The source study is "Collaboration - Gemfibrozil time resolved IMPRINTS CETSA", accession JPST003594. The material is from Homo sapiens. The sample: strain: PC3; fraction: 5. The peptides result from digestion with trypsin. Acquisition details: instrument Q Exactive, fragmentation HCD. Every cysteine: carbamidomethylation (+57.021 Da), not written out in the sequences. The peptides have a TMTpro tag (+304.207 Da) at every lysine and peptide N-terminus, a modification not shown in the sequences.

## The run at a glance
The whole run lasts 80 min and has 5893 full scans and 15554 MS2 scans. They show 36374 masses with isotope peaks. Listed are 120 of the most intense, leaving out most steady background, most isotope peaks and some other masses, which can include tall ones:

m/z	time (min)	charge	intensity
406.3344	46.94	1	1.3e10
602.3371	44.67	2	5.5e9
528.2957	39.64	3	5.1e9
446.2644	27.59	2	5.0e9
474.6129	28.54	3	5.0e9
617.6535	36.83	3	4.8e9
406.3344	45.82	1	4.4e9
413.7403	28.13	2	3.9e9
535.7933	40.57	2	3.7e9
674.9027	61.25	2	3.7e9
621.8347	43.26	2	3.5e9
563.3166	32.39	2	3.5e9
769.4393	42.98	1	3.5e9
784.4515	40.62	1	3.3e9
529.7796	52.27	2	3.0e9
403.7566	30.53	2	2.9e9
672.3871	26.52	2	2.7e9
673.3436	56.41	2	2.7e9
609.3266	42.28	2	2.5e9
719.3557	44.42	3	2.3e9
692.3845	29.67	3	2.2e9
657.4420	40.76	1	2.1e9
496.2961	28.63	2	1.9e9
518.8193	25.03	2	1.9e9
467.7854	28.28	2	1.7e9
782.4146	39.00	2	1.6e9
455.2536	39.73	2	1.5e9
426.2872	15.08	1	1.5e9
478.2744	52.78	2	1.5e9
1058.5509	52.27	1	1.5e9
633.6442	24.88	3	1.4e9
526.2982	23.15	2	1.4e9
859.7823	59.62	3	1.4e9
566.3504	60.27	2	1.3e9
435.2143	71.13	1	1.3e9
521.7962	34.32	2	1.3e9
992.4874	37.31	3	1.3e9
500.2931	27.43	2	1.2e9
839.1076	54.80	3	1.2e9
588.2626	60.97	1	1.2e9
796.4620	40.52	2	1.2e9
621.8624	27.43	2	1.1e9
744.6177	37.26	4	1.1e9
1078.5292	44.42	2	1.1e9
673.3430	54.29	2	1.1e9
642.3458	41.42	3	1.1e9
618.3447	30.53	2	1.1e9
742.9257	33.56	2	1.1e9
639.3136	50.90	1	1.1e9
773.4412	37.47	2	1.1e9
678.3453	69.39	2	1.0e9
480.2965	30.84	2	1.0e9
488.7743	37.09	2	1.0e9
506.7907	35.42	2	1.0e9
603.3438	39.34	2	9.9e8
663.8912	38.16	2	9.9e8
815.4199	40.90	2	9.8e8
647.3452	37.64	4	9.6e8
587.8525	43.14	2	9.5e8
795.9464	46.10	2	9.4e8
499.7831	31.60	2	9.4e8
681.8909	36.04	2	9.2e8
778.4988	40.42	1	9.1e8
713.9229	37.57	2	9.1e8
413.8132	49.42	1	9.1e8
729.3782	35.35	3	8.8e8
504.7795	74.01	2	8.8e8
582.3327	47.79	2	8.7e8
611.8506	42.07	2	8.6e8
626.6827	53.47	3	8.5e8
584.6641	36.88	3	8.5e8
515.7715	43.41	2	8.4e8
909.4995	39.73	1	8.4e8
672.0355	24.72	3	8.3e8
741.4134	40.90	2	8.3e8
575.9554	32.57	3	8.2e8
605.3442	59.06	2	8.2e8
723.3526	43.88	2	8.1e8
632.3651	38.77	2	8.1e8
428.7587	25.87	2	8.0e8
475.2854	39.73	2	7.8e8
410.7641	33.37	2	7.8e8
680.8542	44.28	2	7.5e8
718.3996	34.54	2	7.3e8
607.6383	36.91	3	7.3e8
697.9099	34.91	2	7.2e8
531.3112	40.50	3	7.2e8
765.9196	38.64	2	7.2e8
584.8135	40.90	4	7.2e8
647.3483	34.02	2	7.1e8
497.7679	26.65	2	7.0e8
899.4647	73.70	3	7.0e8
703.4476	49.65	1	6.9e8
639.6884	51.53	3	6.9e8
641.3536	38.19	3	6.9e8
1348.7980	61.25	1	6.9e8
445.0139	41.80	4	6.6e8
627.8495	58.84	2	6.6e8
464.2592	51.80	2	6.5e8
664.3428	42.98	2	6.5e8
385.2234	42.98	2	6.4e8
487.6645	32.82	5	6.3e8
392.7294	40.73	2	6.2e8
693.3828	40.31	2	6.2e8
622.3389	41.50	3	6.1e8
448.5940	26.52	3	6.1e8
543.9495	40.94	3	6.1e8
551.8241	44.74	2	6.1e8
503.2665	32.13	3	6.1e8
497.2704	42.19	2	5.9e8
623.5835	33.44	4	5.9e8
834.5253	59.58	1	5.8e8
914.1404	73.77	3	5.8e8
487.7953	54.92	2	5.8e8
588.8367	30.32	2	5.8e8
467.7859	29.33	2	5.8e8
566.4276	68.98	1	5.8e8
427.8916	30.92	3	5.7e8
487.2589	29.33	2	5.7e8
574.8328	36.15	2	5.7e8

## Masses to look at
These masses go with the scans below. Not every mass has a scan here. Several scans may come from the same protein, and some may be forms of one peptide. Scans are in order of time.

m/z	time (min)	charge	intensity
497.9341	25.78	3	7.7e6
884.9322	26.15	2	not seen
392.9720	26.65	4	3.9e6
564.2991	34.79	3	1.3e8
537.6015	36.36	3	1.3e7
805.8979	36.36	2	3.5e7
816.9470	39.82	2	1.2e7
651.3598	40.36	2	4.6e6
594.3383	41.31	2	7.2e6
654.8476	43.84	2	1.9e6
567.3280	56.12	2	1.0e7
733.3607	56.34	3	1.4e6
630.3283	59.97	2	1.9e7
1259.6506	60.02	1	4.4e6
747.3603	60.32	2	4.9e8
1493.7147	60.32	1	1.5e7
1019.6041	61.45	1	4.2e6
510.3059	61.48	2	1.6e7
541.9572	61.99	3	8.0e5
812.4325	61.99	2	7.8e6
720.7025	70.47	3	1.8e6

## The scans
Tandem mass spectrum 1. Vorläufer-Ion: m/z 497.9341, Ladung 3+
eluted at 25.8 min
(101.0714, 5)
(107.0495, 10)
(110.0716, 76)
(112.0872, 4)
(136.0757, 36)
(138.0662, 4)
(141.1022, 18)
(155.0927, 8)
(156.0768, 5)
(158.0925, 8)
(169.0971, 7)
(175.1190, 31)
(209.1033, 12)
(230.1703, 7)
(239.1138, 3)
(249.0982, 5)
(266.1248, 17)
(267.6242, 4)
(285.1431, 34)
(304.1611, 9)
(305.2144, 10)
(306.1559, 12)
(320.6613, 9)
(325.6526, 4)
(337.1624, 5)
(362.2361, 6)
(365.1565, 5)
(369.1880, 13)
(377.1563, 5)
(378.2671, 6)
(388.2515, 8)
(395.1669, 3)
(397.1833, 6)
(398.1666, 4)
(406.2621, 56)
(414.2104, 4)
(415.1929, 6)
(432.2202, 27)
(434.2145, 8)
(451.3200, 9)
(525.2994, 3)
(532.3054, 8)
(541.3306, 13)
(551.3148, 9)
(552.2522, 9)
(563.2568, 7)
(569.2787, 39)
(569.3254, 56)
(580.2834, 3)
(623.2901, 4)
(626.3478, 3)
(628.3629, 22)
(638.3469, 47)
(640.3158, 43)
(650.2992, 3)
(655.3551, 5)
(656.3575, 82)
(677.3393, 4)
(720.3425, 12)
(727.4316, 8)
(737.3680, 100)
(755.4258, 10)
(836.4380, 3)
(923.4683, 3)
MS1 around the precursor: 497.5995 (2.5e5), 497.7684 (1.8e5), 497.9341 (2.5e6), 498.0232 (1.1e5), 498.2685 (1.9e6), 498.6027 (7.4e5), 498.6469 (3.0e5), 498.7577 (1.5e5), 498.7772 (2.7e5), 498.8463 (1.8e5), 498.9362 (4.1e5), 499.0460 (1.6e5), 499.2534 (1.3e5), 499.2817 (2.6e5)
Call: TYSVPAHQER 99%
Source protein: Holocytochrome c-type synthase (HCCS, P53701)
Peak labels: 101.0714 = Imm-Q, 110.0716 = Imm-H, 112.0872 = Imm-R-NH3, 136.0757 = Imm-Y, 141.1022 = int PA-CO, 158.0925 = y1-NH3, 169.0971 = int PA, 175.1190 = y1, 209.1033 = int AH, 266.1248 = int HQ, 285.1431 = y4++, 304.1611 = y2, 305.2144 = cleaved tag, 306.1559 = int PAH, 320.6613 = y5++, 337.1624 = int AHQ, 369.1880 = y6++, 377.1563 = int HQE-H2O, 378.2671 = a1, 395.1669 = int HQE, 406.2621 = b1, 414.2104 = y3-H2O, 415.1929 = y3-NH3, 432.2202 = y3, 434.2145 = int PAHQ, 541.3306 = a2, 551.3148 = b2-H2O, 552.2522 = y4-NH3, 563.2568 = int PAHQE, 569.2787 = y4, 569.3254 = b2, 623.2901 = y5-NH3, 628.3629 = a3, 638.3469 = b3-H2O, 640.3158 = y5, 656.3575 = b3, 720.3425 = y6-NH3, 727.4316 = a4, 737.3680 = y6, 755.4258 = b4, 836.4380 = y7, 923.4683 = y8

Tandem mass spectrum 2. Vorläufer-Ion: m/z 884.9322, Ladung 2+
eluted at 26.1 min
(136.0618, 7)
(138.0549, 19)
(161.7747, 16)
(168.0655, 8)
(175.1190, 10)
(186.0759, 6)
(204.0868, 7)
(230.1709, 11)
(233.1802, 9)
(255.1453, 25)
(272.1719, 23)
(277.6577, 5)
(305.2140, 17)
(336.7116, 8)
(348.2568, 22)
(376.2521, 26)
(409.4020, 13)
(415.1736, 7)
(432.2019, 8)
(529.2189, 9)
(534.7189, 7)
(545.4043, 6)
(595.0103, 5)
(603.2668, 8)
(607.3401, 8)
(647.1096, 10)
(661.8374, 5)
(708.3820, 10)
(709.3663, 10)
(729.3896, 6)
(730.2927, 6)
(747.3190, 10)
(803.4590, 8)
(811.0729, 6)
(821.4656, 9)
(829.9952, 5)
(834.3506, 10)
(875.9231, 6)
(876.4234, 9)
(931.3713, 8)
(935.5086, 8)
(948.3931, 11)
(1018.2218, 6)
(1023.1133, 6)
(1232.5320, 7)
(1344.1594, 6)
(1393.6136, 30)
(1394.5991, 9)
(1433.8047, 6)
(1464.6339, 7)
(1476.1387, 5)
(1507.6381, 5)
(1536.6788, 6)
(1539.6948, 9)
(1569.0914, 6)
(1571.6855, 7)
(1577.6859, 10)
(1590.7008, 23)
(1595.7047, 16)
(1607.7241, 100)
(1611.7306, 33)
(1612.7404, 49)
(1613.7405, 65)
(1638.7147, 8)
Call: ASGSTLNSGSGNCPR 99%
Source protein: DDB1- and CUL4-associated factor 5 (DCAF5, Q96JK2)
Peak labels: 175.1190 = y1, 255.1453 = y2-NH3, 272.1719 = y2, 305.2140 = cleaved tag, 348.2568 = a1, 376.2521 = b1, 415.1736 = y3-NH3, 432.2019 = y3, 529.2189 = y4-NH3, 603.2668 = y5, 607.3401 = b4, 708.3820 = b5, 730.2927 = y7-NH3, 747.3190 = y7, 803.4590 = b6-H2O, 821.4656 = b6, 834.3506 = y8, 875.9231 = precursor-H2O++, 876.4234 = precursor-NH3++, 931.3713 = y9-NH3, 935.5086 = b7, 948.3931 = y9, 1232.5320 = y12-NH3, 1393.6136 = y14

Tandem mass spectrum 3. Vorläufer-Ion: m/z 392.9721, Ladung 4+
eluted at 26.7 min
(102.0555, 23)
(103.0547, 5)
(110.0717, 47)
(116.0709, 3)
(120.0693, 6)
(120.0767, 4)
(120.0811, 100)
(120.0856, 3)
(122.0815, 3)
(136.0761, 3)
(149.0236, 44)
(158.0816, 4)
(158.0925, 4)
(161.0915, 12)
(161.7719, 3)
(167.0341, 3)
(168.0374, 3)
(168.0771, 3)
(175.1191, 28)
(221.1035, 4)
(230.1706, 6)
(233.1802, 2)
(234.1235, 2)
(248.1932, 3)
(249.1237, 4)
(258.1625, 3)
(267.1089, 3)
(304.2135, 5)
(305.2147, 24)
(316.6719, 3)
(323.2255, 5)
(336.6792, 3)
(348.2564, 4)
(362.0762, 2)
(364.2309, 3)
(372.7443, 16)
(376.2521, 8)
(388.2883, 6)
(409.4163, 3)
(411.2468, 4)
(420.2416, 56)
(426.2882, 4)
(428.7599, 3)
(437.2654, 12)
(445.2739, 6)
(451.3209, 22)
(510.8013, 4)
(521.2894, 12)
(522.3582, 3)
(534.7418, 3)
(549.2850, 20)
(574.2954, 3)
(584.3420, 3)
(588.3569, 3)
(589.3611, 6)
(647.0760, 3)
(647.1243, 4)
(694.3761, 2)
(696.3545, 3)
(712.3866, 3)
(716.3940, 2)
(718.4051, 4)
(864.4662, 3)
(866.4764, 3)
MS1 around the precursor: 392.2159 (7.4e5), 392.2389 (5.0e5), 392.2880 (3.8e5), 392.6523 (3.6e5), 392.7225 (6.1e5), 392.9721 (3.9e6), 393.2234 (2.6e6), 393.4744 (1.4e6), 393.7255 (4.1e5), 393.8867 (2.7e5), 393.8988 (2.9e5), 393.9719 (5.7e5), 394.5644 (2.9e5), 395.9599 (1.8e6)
Call: DEFEHKR 99%
Source protein: Heat shock 70 kDa protein 1A (HSPA1A, P0DMV8)
Peak labels: 102.0555 = Imm-E, 110.0717 = Imm-H, 120.0811 = Imm-F, 158.0925 = y1-NH3, 175.1191 = y1, 267.1089 = int EH, 304.2135 = y2++, 305.2147 = cleaved tag, 364.2309 = y3-NH3++, 372.7443 = y3++, 420.2416 = b1, 437.2654 = y4++, 510.8013 = y5++, 521.2894 = a2, 549.2850 = b2, 696.3545 = b3

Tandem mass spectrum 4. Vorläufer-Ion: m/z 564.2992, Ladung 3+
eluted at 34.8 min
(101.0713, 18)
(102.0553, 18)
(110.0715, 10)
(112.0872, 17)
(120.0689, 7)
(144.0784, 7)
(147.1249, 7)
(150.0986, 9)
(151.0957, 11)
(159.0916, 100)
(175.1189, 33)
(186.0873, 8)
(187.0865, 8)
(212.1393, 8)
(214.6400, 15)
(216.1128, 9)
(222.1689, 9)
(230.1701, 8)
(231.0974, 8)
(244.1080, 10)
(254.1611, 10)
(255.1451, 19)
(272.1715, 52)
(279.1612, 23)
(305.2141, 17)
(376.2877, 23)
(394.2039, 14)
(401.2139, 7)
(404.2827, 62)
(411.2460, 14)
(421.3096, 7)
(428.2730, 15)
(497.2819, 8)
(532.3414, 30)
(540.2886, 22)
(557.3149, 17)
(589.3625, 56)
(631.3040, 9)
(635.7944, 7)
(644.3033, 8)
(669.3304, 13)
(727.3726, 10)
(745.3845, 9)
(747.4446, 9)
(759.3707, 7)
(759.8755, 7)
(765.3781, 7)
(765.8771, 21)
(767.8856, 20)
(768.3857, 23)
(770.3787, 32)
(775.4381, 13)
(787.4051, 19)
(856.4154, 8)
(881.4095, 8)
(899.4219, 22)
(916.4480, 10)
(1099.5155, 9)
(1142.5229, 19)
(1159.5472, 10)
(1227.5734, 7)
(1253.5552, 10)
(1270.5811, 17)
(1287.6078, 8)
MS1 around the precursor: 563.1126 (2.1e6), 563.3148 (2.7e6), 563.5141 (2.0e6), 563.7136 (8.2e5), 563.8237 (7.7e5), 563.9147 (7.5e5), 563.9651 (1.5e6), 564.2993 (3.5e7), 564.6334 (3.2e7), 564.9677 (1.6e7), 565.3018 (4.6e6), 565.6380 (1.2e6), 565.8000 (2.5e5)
Call: VQGWETEERPR 99%
Source protein: Peroxiredoxin-4 (PRDX4, Q13162)
Peak labels: 101.0713 = Imm-Q, 102.0553 = Imm-E, 112.0872 = Imm-R-NH3, 159.0916 = Imm-W, 175.1189 = y1, 186.0873 = int QG, 214.6400 = y3++, 216.1128 = int GW-CO, 231.0974 = int ET, 244.1080 = int GW, 254.1611 = y2-H2O, 255.1451 = y2-NH3, 272.1715 = y2, 279.1612 = y4++, 305.2141 = cleaved tag, 376.2877 = a1, 394.2039 = y6++, 404.2827 = b1, 411.2460 = y3-NH3, 428.2730 = y3, 532.3414 = b2, 540.2886 = y4-NH3, 557.3149 = y4, 589.3625 = b3, 635.7944 = y10-NH3++, 644.3033 = y10++, 669.3304 = y5-NH3, 747.4446 = a4, 770.3787 = y6-NH3, 775.4381 = b4, 787.4051 = y6, 899.4219 = y7-NH3, 916.4480 = y7, 1142.5229 = y9-NH3, 1159.5472 = y9, 1270.5811 = y10-NH3, 1287.6078 = y10

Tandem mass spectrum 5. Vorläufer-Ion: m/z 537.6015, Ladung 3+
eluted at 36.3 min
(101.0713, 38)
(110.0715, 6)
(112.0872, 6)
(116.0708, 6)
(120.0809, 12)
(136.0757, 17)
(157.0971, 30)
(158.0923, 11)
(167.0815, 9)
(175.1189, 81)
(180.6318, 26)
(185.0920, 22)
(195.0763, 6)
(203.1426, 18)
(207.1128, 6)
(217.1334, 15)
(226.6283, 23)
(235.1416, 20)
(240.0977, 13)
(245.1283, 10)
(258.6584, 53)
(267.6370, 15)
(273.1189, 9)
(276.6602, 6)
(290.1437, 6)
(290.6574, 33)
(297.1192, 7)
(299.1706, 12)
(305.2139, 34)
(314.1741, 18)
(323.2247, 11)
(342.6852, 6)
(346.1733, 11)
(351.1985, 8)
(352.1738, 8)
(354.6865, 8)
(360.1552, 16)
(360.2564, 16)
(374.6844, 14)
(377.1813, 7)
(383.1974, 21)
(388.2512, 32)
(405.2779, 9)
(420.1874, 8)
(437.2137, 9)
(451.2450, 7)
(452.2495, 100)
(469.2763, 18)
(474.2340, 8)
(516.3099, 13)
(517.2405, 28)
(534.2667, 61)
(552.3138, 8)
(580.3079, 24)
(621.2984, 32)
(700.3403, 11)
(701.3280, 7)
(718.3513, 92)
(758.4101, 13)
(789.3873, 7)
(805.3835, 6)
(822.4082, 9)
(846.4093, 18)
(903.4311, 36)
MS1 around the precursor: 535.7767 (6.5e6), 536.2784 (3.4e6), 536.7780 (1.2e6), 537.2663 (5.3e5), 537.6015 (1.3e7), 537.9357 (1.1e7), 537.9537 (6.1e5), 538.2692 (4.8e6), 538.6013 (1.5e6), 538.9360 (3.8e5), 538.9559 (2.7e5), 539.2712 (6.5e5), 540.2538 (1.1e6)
Call: M[Oxidation]QQGGAPSPFDR 99%
Source protein: ATP-dependent 6-phosphofructokinase, platelet type (PFKP, Q01813)
Peak labels: 101.0713 = Imm-Q, 112.0872 = Imm-R-NH3, 120.0809 = Imm-F, 157.0971 = int PS-CO, 158.0923 = y1-NH3, 167.0815 = int PS-H2O, 175.1189 = y1, 185.0920 = int PS, 217.1334 = int PF-CO, 245.1283 = int PF, 267.6370 = y4++, 273.1189 = y2-NH3, 290.1437 = y2, 305.2139 = cleaved tag, 360.1552 = int PFD, 420.1874 = y3-NH3, 437.2137 = y3, 452.2495 = b1, 516.3099 = b2-CH4SO, 517.2405 = y4-NH3, 534.2667 = y4, 552.3138 = a2, 580.3079 = b2, 621.2984 = y5, 700.3403 = y6-H2O, 701.3280 = y6-NH3, 718.3513 = y6, 758.4101 = b5-CH4SO, 789.3873 = y7, 805.3835 = b5-NH3, 822.4082 = b5, 846.4093 = y8, 903.4311 = y9

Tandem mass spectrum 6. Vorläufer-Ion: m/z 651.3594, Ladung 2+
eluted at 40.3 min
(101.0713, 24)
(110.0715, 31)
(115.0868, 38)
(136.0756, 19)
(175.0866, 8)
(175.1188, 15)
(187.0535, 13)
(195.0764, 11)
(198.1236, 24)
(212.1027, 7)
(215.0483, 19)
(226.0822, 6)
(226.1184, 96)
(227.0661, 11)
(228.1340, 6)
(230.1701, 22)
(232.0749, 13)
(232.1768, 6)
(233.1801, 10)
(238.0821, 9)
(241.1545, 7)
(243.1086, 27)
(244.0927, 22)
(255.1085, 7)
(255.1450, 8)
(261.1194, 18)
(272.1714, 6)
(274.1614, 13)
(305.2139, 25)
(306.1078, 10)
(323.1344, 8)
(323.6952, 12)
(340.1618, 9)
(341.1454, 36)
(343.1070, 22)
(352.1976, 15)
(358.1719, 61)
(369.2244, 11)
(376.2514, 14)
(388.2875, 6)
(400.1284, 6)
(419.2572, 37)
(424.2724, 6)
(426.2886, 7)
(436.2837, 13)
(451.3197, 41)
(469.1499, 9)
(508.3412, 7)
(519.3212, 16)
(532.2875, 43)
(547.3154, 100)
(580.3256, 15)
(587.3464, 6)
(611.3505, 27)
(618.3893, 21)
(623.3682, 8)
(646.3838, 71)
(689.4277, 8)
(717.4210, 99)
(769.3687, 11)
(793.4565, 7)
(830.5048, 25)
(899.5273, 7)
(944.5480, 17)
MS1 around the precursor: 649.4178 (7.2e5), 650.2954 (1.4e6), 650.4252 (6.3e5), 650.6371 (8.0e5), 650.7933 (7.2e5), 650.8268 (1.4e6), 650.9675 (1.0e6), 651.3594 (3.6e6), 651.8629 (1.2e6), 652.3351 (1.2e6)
Call: NQVALNPQN 99%
Source protein: Heat shock 70 kDa protein 1A (HSPA1A, P0DMV8)
Peak labels: 101.0713 = Imm-Q, 243.1086 = y2-H2O, 244.0927 = y2-NH3, 261.1194 = y2, 305.2139 = cleaved tag, 340.1618 = y3-H2O, 341.1454 = y3-NH3, 358.1719 = y3, 419.2572 = b1, 519.3212 = a2, 547.3154 = b2, 618.3893 = a3, 646.3838 = b3, 689.4277 = a4, 717.4210 = b4, 830.5048 = b5, 944.5480 = b6

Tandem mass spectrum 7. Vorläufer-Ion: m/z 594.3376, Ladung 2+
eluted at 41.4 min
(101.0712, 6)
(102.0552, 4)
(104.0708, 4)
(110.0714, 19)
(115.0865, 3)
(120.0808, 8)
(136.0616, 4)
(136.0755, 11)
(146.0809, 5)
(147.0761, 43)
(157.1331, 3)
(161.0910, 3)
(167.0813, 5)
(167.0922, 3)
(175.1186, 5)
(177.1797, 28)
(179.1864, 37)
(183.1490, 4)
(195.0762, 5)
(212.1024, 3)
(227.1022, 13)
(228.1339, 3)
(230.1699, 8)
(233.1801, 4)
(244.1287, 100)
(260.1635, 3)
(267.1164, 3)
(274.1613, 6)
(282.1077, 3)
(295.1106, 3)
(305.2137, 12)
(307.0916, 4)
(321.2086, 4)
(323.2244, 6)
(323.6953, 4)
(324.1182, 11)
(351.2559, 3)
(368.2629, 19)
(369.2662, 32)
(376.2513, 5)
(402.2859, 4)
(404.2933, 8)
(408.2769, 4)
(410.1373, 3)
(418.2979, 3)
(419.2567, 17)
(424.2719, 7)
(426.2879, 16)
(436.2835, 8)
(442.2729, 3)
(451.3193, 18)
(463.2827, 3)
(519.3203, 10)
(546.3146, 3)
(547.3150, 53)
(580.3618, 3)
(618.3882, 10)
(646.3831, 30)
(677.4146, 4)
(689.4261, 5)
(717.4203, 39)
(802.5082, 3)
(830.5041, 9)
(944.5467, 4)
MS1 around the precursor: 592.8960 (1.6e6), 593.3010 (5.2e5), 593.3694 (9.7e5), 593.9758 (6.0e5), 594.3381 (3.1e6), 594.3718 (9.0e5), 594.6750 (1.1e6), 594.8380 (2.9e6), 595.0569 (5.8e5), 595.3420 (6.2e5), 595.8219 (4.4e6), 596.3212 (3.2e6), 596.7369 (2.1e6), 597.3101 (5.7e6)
Against scan 6, the neutral mass is about 114.04 Da lighter. Shared peaks include that scan's b1, b2, b3, b4, b5 and b6. Shifted by that mass: that scan's y2 to 147.0761 (y1 here), y3 to 244.1287 (y2 here).
Call: NQVALNPQ 99%
Source protein: Heat shock 70 kDa protein 1A (HSPA1A, P0DMV8)
Peak labels: 101.0712 = Imm-Q, 147.0761 = y1, 212.1024 = int NP, 227.1022 = y2-NH3, 228.1339 = int QV, 244.1287 = y2, 305.2137 = cleaved tag, 419.2567 = b1, 519.3203 = a2, 547.3150 = b2, 618.3882 = a3, 646.3831 = b3, 689.4261 = a4, 717.4203 = b4, 802.5082 = a5, 830.5041 = b5, 944.5467 = b6

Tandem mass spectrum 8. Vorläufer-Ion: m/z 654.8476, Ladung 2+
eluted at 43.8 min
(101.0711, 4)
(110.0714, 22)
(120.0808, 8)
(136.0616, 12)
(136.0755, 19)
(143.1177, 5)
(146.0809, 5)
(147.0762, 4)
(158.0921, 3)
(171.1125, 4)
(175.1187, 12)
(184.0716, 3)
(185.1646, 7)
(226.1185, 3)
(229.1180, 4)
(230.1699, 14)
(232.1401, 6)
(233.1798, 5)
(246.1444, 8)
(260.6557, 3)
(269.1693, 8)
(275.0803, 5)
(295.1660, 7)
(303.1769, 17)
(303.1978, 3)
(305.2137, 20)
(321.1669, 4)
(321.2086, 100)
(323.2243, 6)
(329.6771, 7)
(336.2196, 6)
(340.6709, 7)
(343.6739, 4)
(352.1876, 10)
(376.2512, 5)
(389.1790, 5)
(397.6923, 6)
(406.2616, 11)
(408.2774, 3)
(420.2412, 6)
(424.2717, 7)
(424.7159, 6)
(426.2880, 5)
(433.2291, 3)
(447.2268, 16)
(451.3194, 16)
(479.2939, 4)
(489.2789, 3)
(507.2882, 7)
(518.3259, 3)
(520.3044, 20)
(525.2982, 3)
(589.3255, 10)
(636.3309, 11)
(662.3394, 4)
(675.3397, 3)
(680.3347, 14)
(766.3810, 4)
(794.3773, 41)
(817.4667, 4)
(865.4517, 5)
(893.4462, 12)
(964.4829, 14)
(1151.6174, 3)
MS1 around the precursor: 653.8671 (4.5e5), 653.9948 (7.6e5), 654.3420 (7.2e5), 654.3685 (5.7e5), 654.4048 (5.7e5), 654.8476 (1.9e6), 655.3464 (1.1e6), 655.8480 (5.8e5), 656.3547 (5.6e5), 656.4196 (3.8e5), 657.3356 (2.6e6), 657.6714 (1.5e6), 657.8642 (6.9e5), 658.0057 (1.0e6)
Call: TNCNVAVIN 99%
Source protein: ATP-dependent 6-phosphofructokinase, platelet type (PFKP, Q01813)
Peak labels: 229.1180 = y2-NH3, 246.1444 = y2, 305.2137 = cleaved tag, 406.2616 = b1, 520.3044 = b2, 680.3347 = b3, 766.3810 = a4, 794.3773 = b4, 865.4517 = a5, 893.4462 = b5, 964.4829 = b6

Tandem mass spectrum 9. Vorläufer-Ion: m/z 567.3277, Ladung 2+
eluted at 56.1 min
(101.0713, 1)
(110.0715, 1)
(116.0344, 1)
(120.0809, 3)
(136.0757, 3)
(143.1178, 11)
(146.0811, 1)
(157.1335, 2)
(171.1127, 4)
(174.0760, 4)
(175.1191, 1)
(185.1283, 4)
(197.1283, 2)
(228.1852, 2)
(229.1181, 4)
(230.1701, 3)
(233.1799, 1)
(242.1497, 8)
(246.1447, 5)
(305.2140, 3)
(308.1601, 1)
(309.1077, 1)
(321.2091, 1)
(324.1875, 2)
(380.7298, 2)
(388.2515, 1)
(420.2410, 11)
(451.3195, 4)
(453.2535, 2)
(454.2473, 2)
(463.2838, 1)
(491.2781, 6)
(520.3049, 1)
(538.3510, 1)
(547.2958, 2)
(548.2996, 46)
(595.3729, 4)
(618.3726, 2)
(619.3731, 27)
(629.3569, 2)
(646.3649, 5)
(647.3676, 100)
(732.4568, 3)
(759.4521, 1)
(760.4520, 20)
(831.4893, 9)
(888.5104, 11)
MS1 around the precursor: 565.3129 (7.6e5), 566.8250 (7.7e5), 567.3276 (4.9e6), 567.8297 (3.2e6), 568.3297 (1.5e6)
Call: DAGVIAGLN 99%
Source protein: Heat shock 70 kDa protein 1A (HSPA1A, P0DMV8) (or a close relative)
Peak labels: 116.0344 = y1-NH3, 143.1178 = int GL-CO, 157.1335 = int IA-CO, 171.1127 = int GL, 185.1283 = int IA, 229.1181 = y2-NH3, 242.1497 = int IAG, 246.1447 = y2, 305.2140 = cleaved tag, 420.2410 = b1, 463.2838 = a2, 491.2781 = b2, 520.3049 = a3, 548.2996 = b3, 619.3731 = a4, 629.3569 = b4-H2O, 647.3676 = b4, 732.4568 = a5, 760.4520 = b5, 831.4893 = b6, 888.5104 = b7

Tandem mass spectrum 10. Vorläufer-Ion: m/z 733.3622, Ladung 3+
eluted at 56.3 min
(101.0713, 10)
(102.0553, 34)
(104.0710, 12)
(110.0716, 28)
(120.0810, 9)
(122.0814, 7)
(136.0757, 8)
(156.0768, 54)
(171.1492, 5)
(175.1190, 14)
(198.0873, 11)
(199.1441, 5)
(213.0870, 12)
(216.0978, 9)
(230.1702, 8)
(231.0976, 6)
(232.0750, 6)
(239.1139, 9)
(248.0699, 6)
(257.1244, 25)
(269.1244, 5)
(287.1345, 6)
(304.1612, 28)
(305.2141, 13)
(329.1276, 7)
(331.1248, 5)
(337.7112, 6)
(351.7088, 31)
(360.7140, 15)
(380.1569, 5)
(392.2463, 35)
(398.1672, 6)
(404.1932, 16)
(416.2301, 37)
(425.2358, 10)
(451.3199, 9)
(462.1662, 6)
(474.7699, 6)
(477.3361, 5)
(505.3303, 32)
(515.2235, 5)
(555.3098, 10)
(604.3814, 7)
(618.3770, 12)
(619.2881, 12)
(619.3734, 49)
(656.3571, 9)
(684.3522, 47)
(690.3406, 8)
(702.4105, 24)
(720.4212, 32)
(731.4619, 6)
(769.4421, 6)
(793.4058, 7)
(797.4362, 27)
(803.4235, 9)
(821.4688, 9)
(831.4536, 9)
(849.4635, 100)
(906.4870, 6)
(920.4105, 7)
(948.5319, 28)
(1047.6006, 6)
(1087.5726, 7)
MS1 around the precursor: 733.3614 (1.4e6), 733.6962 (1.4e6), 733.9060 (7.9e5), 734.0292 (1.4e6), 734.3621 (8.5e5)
Call: SINTEVVACSVDSQFTH 99%
Source protein: Peroxiredoxin-4 (PRDX4, Q13162)
Peak labels: 101.0713 = Imm-Q, 102.0553 = Imm-E, 110.0716 = Imm-H, 120.0810 = Imm-F, 156.0768 = y1, 171.1492 = int VV-CO, 198.0873 = int NT-H2O, 199.1441 = int VV, 213.0870 = int TE-H2O, 216.0978 = int NT, 231.0976 = int TE, 232.0750 = int AC, 239.1139 = y2-H2O, 248.0699 = int CS, 257.1244 = y2, 305.2141 = cleaved tag, 331.1248 = int DSQ, 392.2463 = b1, 404.1932 = y3, 462.1662 = int CSVD, 477.3361 = a2, 505.3303 = b2, 515.2235 = y4-NH3, 619.2881 = y5, 619.3734 = b3, 702.4105 = b4-H2O, 720.4212 = b4, 821.4688 = a5, 831.4536 = b5-H2O, 849.4635 = b5, 920.4105 = y8, 948.5319 = b6, 1047.6006 = b7

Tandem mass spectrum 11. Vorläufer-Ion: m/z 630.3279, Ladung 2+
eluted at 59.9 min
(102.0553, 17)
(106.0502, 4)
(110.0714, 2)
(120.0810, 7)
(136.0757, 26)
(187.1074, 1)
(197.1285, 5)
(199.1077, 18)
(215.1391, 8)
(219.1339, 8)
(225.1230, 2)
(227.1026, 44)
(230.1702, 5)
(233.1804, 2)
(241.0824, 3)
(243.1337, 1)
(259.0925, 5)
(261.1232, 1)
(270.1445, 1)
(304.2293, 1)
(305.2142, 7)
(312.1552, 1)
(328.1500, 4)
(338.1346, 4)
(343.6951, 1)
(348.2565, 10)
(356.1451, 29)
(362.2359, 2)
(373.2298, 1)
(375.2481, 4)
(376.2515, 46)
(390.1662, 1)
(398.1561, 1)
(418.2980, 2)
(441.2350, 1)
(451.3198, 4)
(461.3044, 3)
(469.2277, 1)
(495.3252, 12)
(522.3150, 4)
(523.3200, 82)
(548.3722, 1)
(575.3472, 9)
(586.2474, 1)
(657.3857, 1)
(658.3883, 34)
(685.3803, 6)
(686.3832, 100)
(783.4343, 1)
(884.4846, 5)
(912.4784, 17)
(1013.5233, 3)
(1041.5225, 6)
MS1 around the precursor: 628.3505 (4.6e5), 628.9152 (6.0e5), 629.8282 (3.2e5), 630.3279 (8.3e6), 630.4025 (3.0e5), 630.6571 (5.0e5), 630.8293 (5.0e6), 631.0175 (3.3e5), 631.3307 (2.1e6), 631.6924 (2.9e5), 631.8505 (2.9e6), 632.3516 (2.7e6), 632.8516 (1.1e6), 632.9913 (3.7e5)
Call: AFYPEEIS 99%
Source protein: Heat shock 70 kDa protein 1A (HSPA1A, P0DMV8) (or a close relative)
Peak labels: 102.0553 = Imm-E, 106.0502 = y1, 120.0810 = Imm-F, 136.0757 = Imm-Y, 199.1077 = int PE-CO, 215.1391 = int EI-CO, 219.1339 = y2, 225.1230 = int EI-H2O, 227.1026 = int PE, 241.0824 = int EE-H2O, 243.1337 = int EI, 259.0925 = int EE, 261.1232 = int YP, 305.2142 = cleaved tag, 338.1346 = int PEE-H2O, 348.2565 = a1, 356.1451 = int PEE, 376.2515 = b1, 390.1662 = int YPE, 469.2277 = int PEEI, 495.3252 = a2, 523.3200 = b2, 658.3883 = a3, 686.3832 = b3, 783.4343 = b4, 884.4846 = a5, 912.4784 = b5, 1013.5233 = a6, 1041.5225 = b6

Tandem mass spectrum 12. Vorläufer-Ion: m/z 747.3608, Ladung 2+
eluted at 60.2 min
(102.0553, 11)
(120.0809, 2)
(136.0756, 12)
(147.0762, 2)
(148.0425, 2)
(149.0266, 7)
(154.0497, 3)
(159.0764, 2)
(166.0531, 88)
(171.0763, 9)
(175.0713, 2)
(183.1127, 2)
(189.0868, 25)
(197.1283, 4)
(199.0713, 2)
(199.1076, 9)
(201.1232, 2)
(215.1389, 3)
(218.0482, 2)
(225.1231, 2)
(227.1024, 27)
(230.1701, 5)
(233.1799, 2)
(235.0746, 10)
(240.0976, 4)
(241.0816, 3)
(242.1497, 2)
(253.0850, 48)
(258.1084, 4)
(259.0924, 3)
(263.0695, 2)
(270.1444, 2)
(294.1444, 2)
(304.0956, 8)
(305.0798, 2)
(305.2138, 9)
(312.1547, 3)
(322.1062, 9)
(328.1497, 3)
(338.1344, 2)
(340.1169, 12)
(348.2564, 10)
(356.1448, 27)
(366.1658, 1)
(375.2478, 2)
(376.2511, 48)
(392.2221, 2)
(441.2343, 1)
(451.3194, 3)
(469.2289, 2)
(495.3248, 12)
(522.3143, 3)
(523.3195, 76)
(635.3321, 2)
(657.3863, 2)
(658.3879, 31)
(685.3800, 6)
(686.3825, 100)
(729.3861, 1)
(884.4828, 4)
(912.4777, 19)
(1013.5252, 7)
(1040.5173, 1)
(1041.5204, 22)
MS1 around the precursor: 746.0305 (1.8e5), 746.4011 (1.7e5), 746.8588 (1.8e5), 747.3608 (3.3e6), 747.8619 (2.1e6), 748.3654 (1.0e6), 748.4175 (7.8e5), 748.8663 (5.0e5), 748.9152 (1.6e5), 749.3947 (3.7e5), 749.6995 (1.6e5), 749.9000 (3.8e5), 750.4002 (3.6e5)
Relative to scan 11, the neutral mass is about 234.07 Da heavier. Shared peaks include scan 11's b1, b2, b3, b5 and b6. Moved by the same mass: that scan's y1 to 340.1169 (y3 here).
Call: AFYPEEISSM[Oxidation] 99%
Source protein: Heat shock 70 kDa protein 1A (HSPA1A, P0DMV8) (or a close relative)
Peak labels: 102.0553 = Imm-E, 120.0809 = Imm-F, 136.0756 = Imm-Y, 147.0762 = int SS-CO, 148.0425 = y1-H2O, 166.0531 = y1, 175.0713 = int SS, 183.1127 = int IS-H2O, 189.0868 = y2-CH4SO, 199.1076 = int PE-CO, 201.1232 = int IS, 227.1024 = int PE, 235.0746 = y2-H2O, 241.0816 = int EE-H2O, 253.0850 = y2, 259.0924 = int EE, 305.2138 = cleaved tag, 322.1062 = y3-H2O, 338.1344 = int PEE-H2O, 340.1169 = y3, 348.2564 = a1, 356.1448 = int PEE, 376.2511 = b1, 469.2289 = int PEEI, 495.3248 = a2, 523.3195 = b2, 658.3879 = a3, 686.3825 = b3, 884.4828 = a5, 912.4777 = b5, 1013.5252 = a6, 1041.5204 = b6

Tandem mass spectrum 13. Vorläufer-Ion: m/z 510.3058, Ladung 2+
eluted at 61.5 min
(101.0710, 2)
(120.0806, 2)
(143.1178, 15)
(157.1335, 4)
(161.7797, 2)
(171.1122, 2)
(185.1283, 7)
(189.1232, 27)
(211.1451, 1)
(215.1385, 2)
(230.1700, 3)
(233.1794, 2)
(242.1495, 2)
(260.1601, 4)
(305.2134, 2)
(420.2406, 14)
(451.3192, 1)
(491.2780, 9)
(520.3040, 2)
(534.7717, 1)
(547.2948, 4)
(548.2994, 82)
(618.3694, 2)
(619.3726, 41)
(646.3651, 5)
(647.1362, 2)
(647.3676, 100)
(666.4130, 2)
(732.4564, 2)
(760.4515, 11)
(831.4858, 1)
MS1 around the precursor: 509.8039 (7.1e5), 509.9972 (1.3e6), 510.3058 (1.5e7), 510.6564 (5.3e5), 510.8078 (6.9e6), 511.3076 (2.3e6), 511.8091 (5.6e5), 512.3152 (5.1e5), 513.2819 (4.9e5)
Relative to scan 9, the neutral mass is about 114.04 Da lighter. The peaks in common include that scan's b1, b2, b3, b4, b5 and b6.
Call: DAGVIAGL 99%
Source protein: Heat shock 70 kDa protein 1A (HSPA1A, P0DMV8) (or a close relative)
Peak labels: 157.1335 = int IA-CO, 171.1122 = y2-H2O, 185.1283 = int IA, 189.1232 = y2, 242.1495 = y3-H2O, 260.1601 = y3, 305.2134 = cleaved tag, 420.2406 = b1, 491.2780 = b2, 520.3040 = a3, 548.2994 = b3, 619.3726 = a4, 647.3676 = b4, 732.4564 = a5, 760.4515 = b5, 831.4858 = b6

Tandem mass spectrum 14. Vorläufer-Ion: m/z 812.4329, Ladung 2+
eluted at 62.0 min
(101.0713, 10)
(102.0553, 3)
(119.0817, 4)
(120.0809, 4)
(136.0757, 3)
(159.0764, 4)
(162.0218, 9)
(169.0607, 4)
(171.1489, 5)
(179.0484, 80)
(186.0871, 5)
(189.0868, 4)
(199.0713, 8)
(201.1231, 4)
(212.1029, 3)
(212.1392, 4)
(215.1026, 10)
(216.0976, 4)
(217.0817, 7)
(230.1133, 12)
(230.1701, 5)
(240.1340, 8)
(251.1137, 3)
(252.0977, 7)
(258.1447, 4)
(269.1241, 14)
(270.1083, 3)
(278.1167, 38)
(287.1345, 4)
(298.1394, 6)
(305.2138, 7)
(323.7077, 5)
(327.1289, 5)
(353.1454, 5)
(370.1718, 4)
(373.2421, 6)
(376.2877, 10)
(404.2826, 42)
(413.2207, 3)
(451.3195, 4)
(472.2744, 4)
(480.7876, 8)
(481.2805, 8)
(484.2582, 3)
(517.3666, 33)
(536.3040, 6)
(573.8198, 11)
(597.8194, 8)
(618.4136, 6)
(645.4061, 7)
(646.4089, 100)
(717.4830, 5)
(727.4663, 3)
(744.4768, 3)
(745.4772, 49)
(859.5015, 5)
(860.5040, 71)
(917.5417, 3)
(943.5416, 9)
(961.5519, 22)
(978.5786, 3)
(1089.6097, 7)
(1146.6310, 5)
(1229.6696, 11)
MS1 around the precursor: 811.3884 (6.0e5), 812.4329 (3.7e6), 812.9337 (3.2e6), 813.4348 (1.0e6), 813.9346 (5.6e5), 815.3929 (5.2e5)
Call: VLEVDTQGTVVC 99%
Source protein: Intercellular adhesion molecule 1 (ICAM1, P05362)
Peak labels: 101.0713 = Imm-Q, 102.0553 = Imm-E, 159.0764 = int GT, 179.0484 = y1, 186.0871 = int QG, 189.0868 = int DT-CO, 199.0713 = int DT-H2O, 201.1231 = int TV, 212.1029 = int TQ-H2O, 215.1026 = int VD, 217.0817 = int DT, 230.1133 = int TQ, 240.1340 = int GTV-H2O, 258.1447 = int GTV, 269.1241 = int TQG-H2O, 278.1167 = y2, 287.1345 = int TQG, 305.2138 = cleaved tag, 376.2877 = a1, 404.2826 = b1, 517.3666 = b2, 618.4136 = a3, 646.4089 = b3, 717.4830 = a4, 727.4663 = b4-H2O, 745.4772 = b4, 860.5040 = b5, 943.5416 = b6-H2O, 961.5519 = b6, 1089.6097 = b7, 1146.6310 = b8, 1229.6696 = b9-H2O

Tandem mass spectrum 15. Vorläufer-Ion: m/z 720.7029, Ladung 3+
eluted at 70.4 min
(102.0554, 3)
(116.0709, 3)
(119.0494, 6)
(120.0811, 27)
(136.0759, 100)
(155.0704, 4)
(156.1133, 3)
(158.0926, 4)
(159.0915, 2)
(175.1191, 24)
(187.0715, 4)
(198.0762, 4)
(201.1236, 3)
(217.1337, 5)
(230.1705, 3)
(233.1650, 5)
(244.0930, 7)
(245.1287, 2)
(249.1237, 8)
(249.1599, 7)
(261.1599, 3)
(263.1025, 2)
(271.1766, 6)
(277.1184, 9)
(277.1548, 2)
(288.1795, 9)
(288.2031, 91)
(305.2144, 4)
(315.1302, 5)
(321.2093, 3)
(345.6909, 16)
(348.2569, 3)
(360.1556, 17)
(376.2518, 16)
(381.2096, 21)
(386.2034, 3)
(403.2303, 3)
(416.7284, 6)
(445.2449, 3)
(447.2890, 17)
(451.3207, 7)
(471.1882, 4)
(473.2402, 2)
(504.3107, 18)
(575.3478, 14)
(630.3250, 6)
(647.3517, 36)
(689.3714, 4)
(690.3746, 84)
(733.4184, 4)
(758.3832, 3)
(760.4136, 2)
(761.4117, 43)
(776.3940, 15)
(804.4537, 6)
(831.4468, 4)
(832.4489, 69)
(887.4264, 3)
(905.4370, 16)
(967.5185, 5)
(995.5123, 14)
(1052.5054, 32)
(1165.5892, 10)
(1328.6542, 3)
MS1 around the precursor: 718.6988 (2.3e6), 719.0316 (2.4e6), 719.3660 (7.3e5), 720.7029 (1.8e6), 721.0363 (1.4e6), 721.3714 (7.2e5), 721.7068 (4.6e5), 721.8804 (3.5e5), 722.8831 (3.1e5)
Call: AAGADAAYIFEEPFDIR 99%
Source protein: ATP-dependent 6-phosphofructokinase, platelet type (PFKP, Q01813)
Peak labels: 102.0554 = Imm-E, 120.0811 = Imm-F, 136.0759 = Imm-Y, 158.0926 = y1-NH3, 175.1191 = y1, 187.0715 = int AD, 217.1337 = int PF-CO, 233.1650 = int IF-CO, 244.0930 = int GAD, 245.1287 = int PF, 249.1237 = int FE-CO, 249.1599 = int YI-CO, 261.1599 = int IF, 263.1025 = int FD, 271.1766 = y2-NH3, 277.1184 = int FE, 277.1548 = int YI, 288.2031 = y2, 305.2144 = cleaved tag, 315.1302 = int AGAD, 348.2569 = a1, 360.1556 = int PFD, 376.2518 = b1, 386.2034 = y3-NH3, 403.2303 = y3, 447.2890 = b2, 473.2402 = int PFDI, 504.3107 = b3, 575.3478 = b4, 630.3250 = y5-NH3, 647.3517 = y5, 690.3746 = b5, 733.4184 = a6, 758.3832 = y6-H2O, 761.4117 = b6, 776.3940 = y6, 804.4537 = a7, 832.4489 = b7, 887.4264 = y7-H2O, 905.4370 = y7, 967.5185 = a8, 995.5123 = b8, 1052.5054 = y8, 1165.5892 = y9, 1328.6542 = y10

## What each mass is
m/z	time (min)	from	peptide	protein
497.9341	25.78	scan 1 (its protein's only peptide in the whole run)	TYSVPAHQER	HCCS (rests on one peptide)
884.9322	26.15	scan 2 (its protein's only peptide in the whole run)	ASGSTLNSGSGNCPR	DCAF5 (rests on one peptide)
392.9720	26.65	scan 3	DEFEHKR	HSPA1A
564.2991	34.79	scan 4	VQGWETEERPR	PRDX4
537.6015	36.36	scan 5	M[Oxidation]QQGGAPSPFDR	PFKP
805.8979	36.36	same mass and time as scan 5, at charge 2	M[Oxidation]QQGGAPSPFDR	PFKP
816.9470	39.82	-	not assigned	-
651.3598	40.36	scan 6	NQVALNPQN	HSPA1A
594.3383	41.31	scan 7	NQVALNPQ	HSPA1A
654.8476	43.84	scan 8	TNCNVAVIN	PFKP
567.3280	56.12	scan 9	DAGVIAGLN	HSPA1A (or a close relative)
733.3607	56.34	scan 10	SINTEVVACSVDSQFTH	PRDX4
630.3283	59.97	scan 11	AFYPEEIS	HSPA1A (or a close relative)
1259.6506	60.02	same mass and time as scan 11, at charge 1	AFYPEEIS	HSPA1A (or a close relative)
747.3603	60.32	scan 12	AFYPEEISSM[Oxidation]	HSPA1A (or a close relative)
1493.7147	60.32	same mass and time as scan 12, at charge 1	AFYPEEISSM[Oxidation]	HSPA1A (or a close relative)
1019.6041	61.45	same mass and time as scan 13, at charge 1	DAGVIAGL	HSPA1A (or a close relative)
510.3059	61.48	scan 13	DAGVIAGL	HSPA1A (or a close relative)
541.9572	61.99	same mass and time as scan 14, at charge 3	VLEVDTQGTVVC	ICAM1
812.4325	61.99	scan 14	VLEVDTQGTVVC	ICAM1
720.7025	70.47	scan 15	AAGADAAYIFEEPFDIR	PFKP

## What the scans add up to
- Scans 3, 6, 7, 9, 11, 12 and 13: 7 peptides of Heat shock 70 kDa protein 1A (HSPA1A, P0DMV8). These scans cover residues 57-65, 113-122, 160-168 and 590-596 of its 641 residues. 4 of the peptides could also come from a close relative.
- Scans 4 and 10: 2 peptides of Peroxiredoxin-4 (PRDX4, Q13162). These scans cover residues 35-45 and 140-156 of its 271 residues.
- Scans 5, 8 and 15: 3 peptides of ATP-dependent 6-phosphofructokinase, platelet type (PFKP, Q01813). These scans cover residues 409-417, 597-613 and 672-683 of its 784 residues.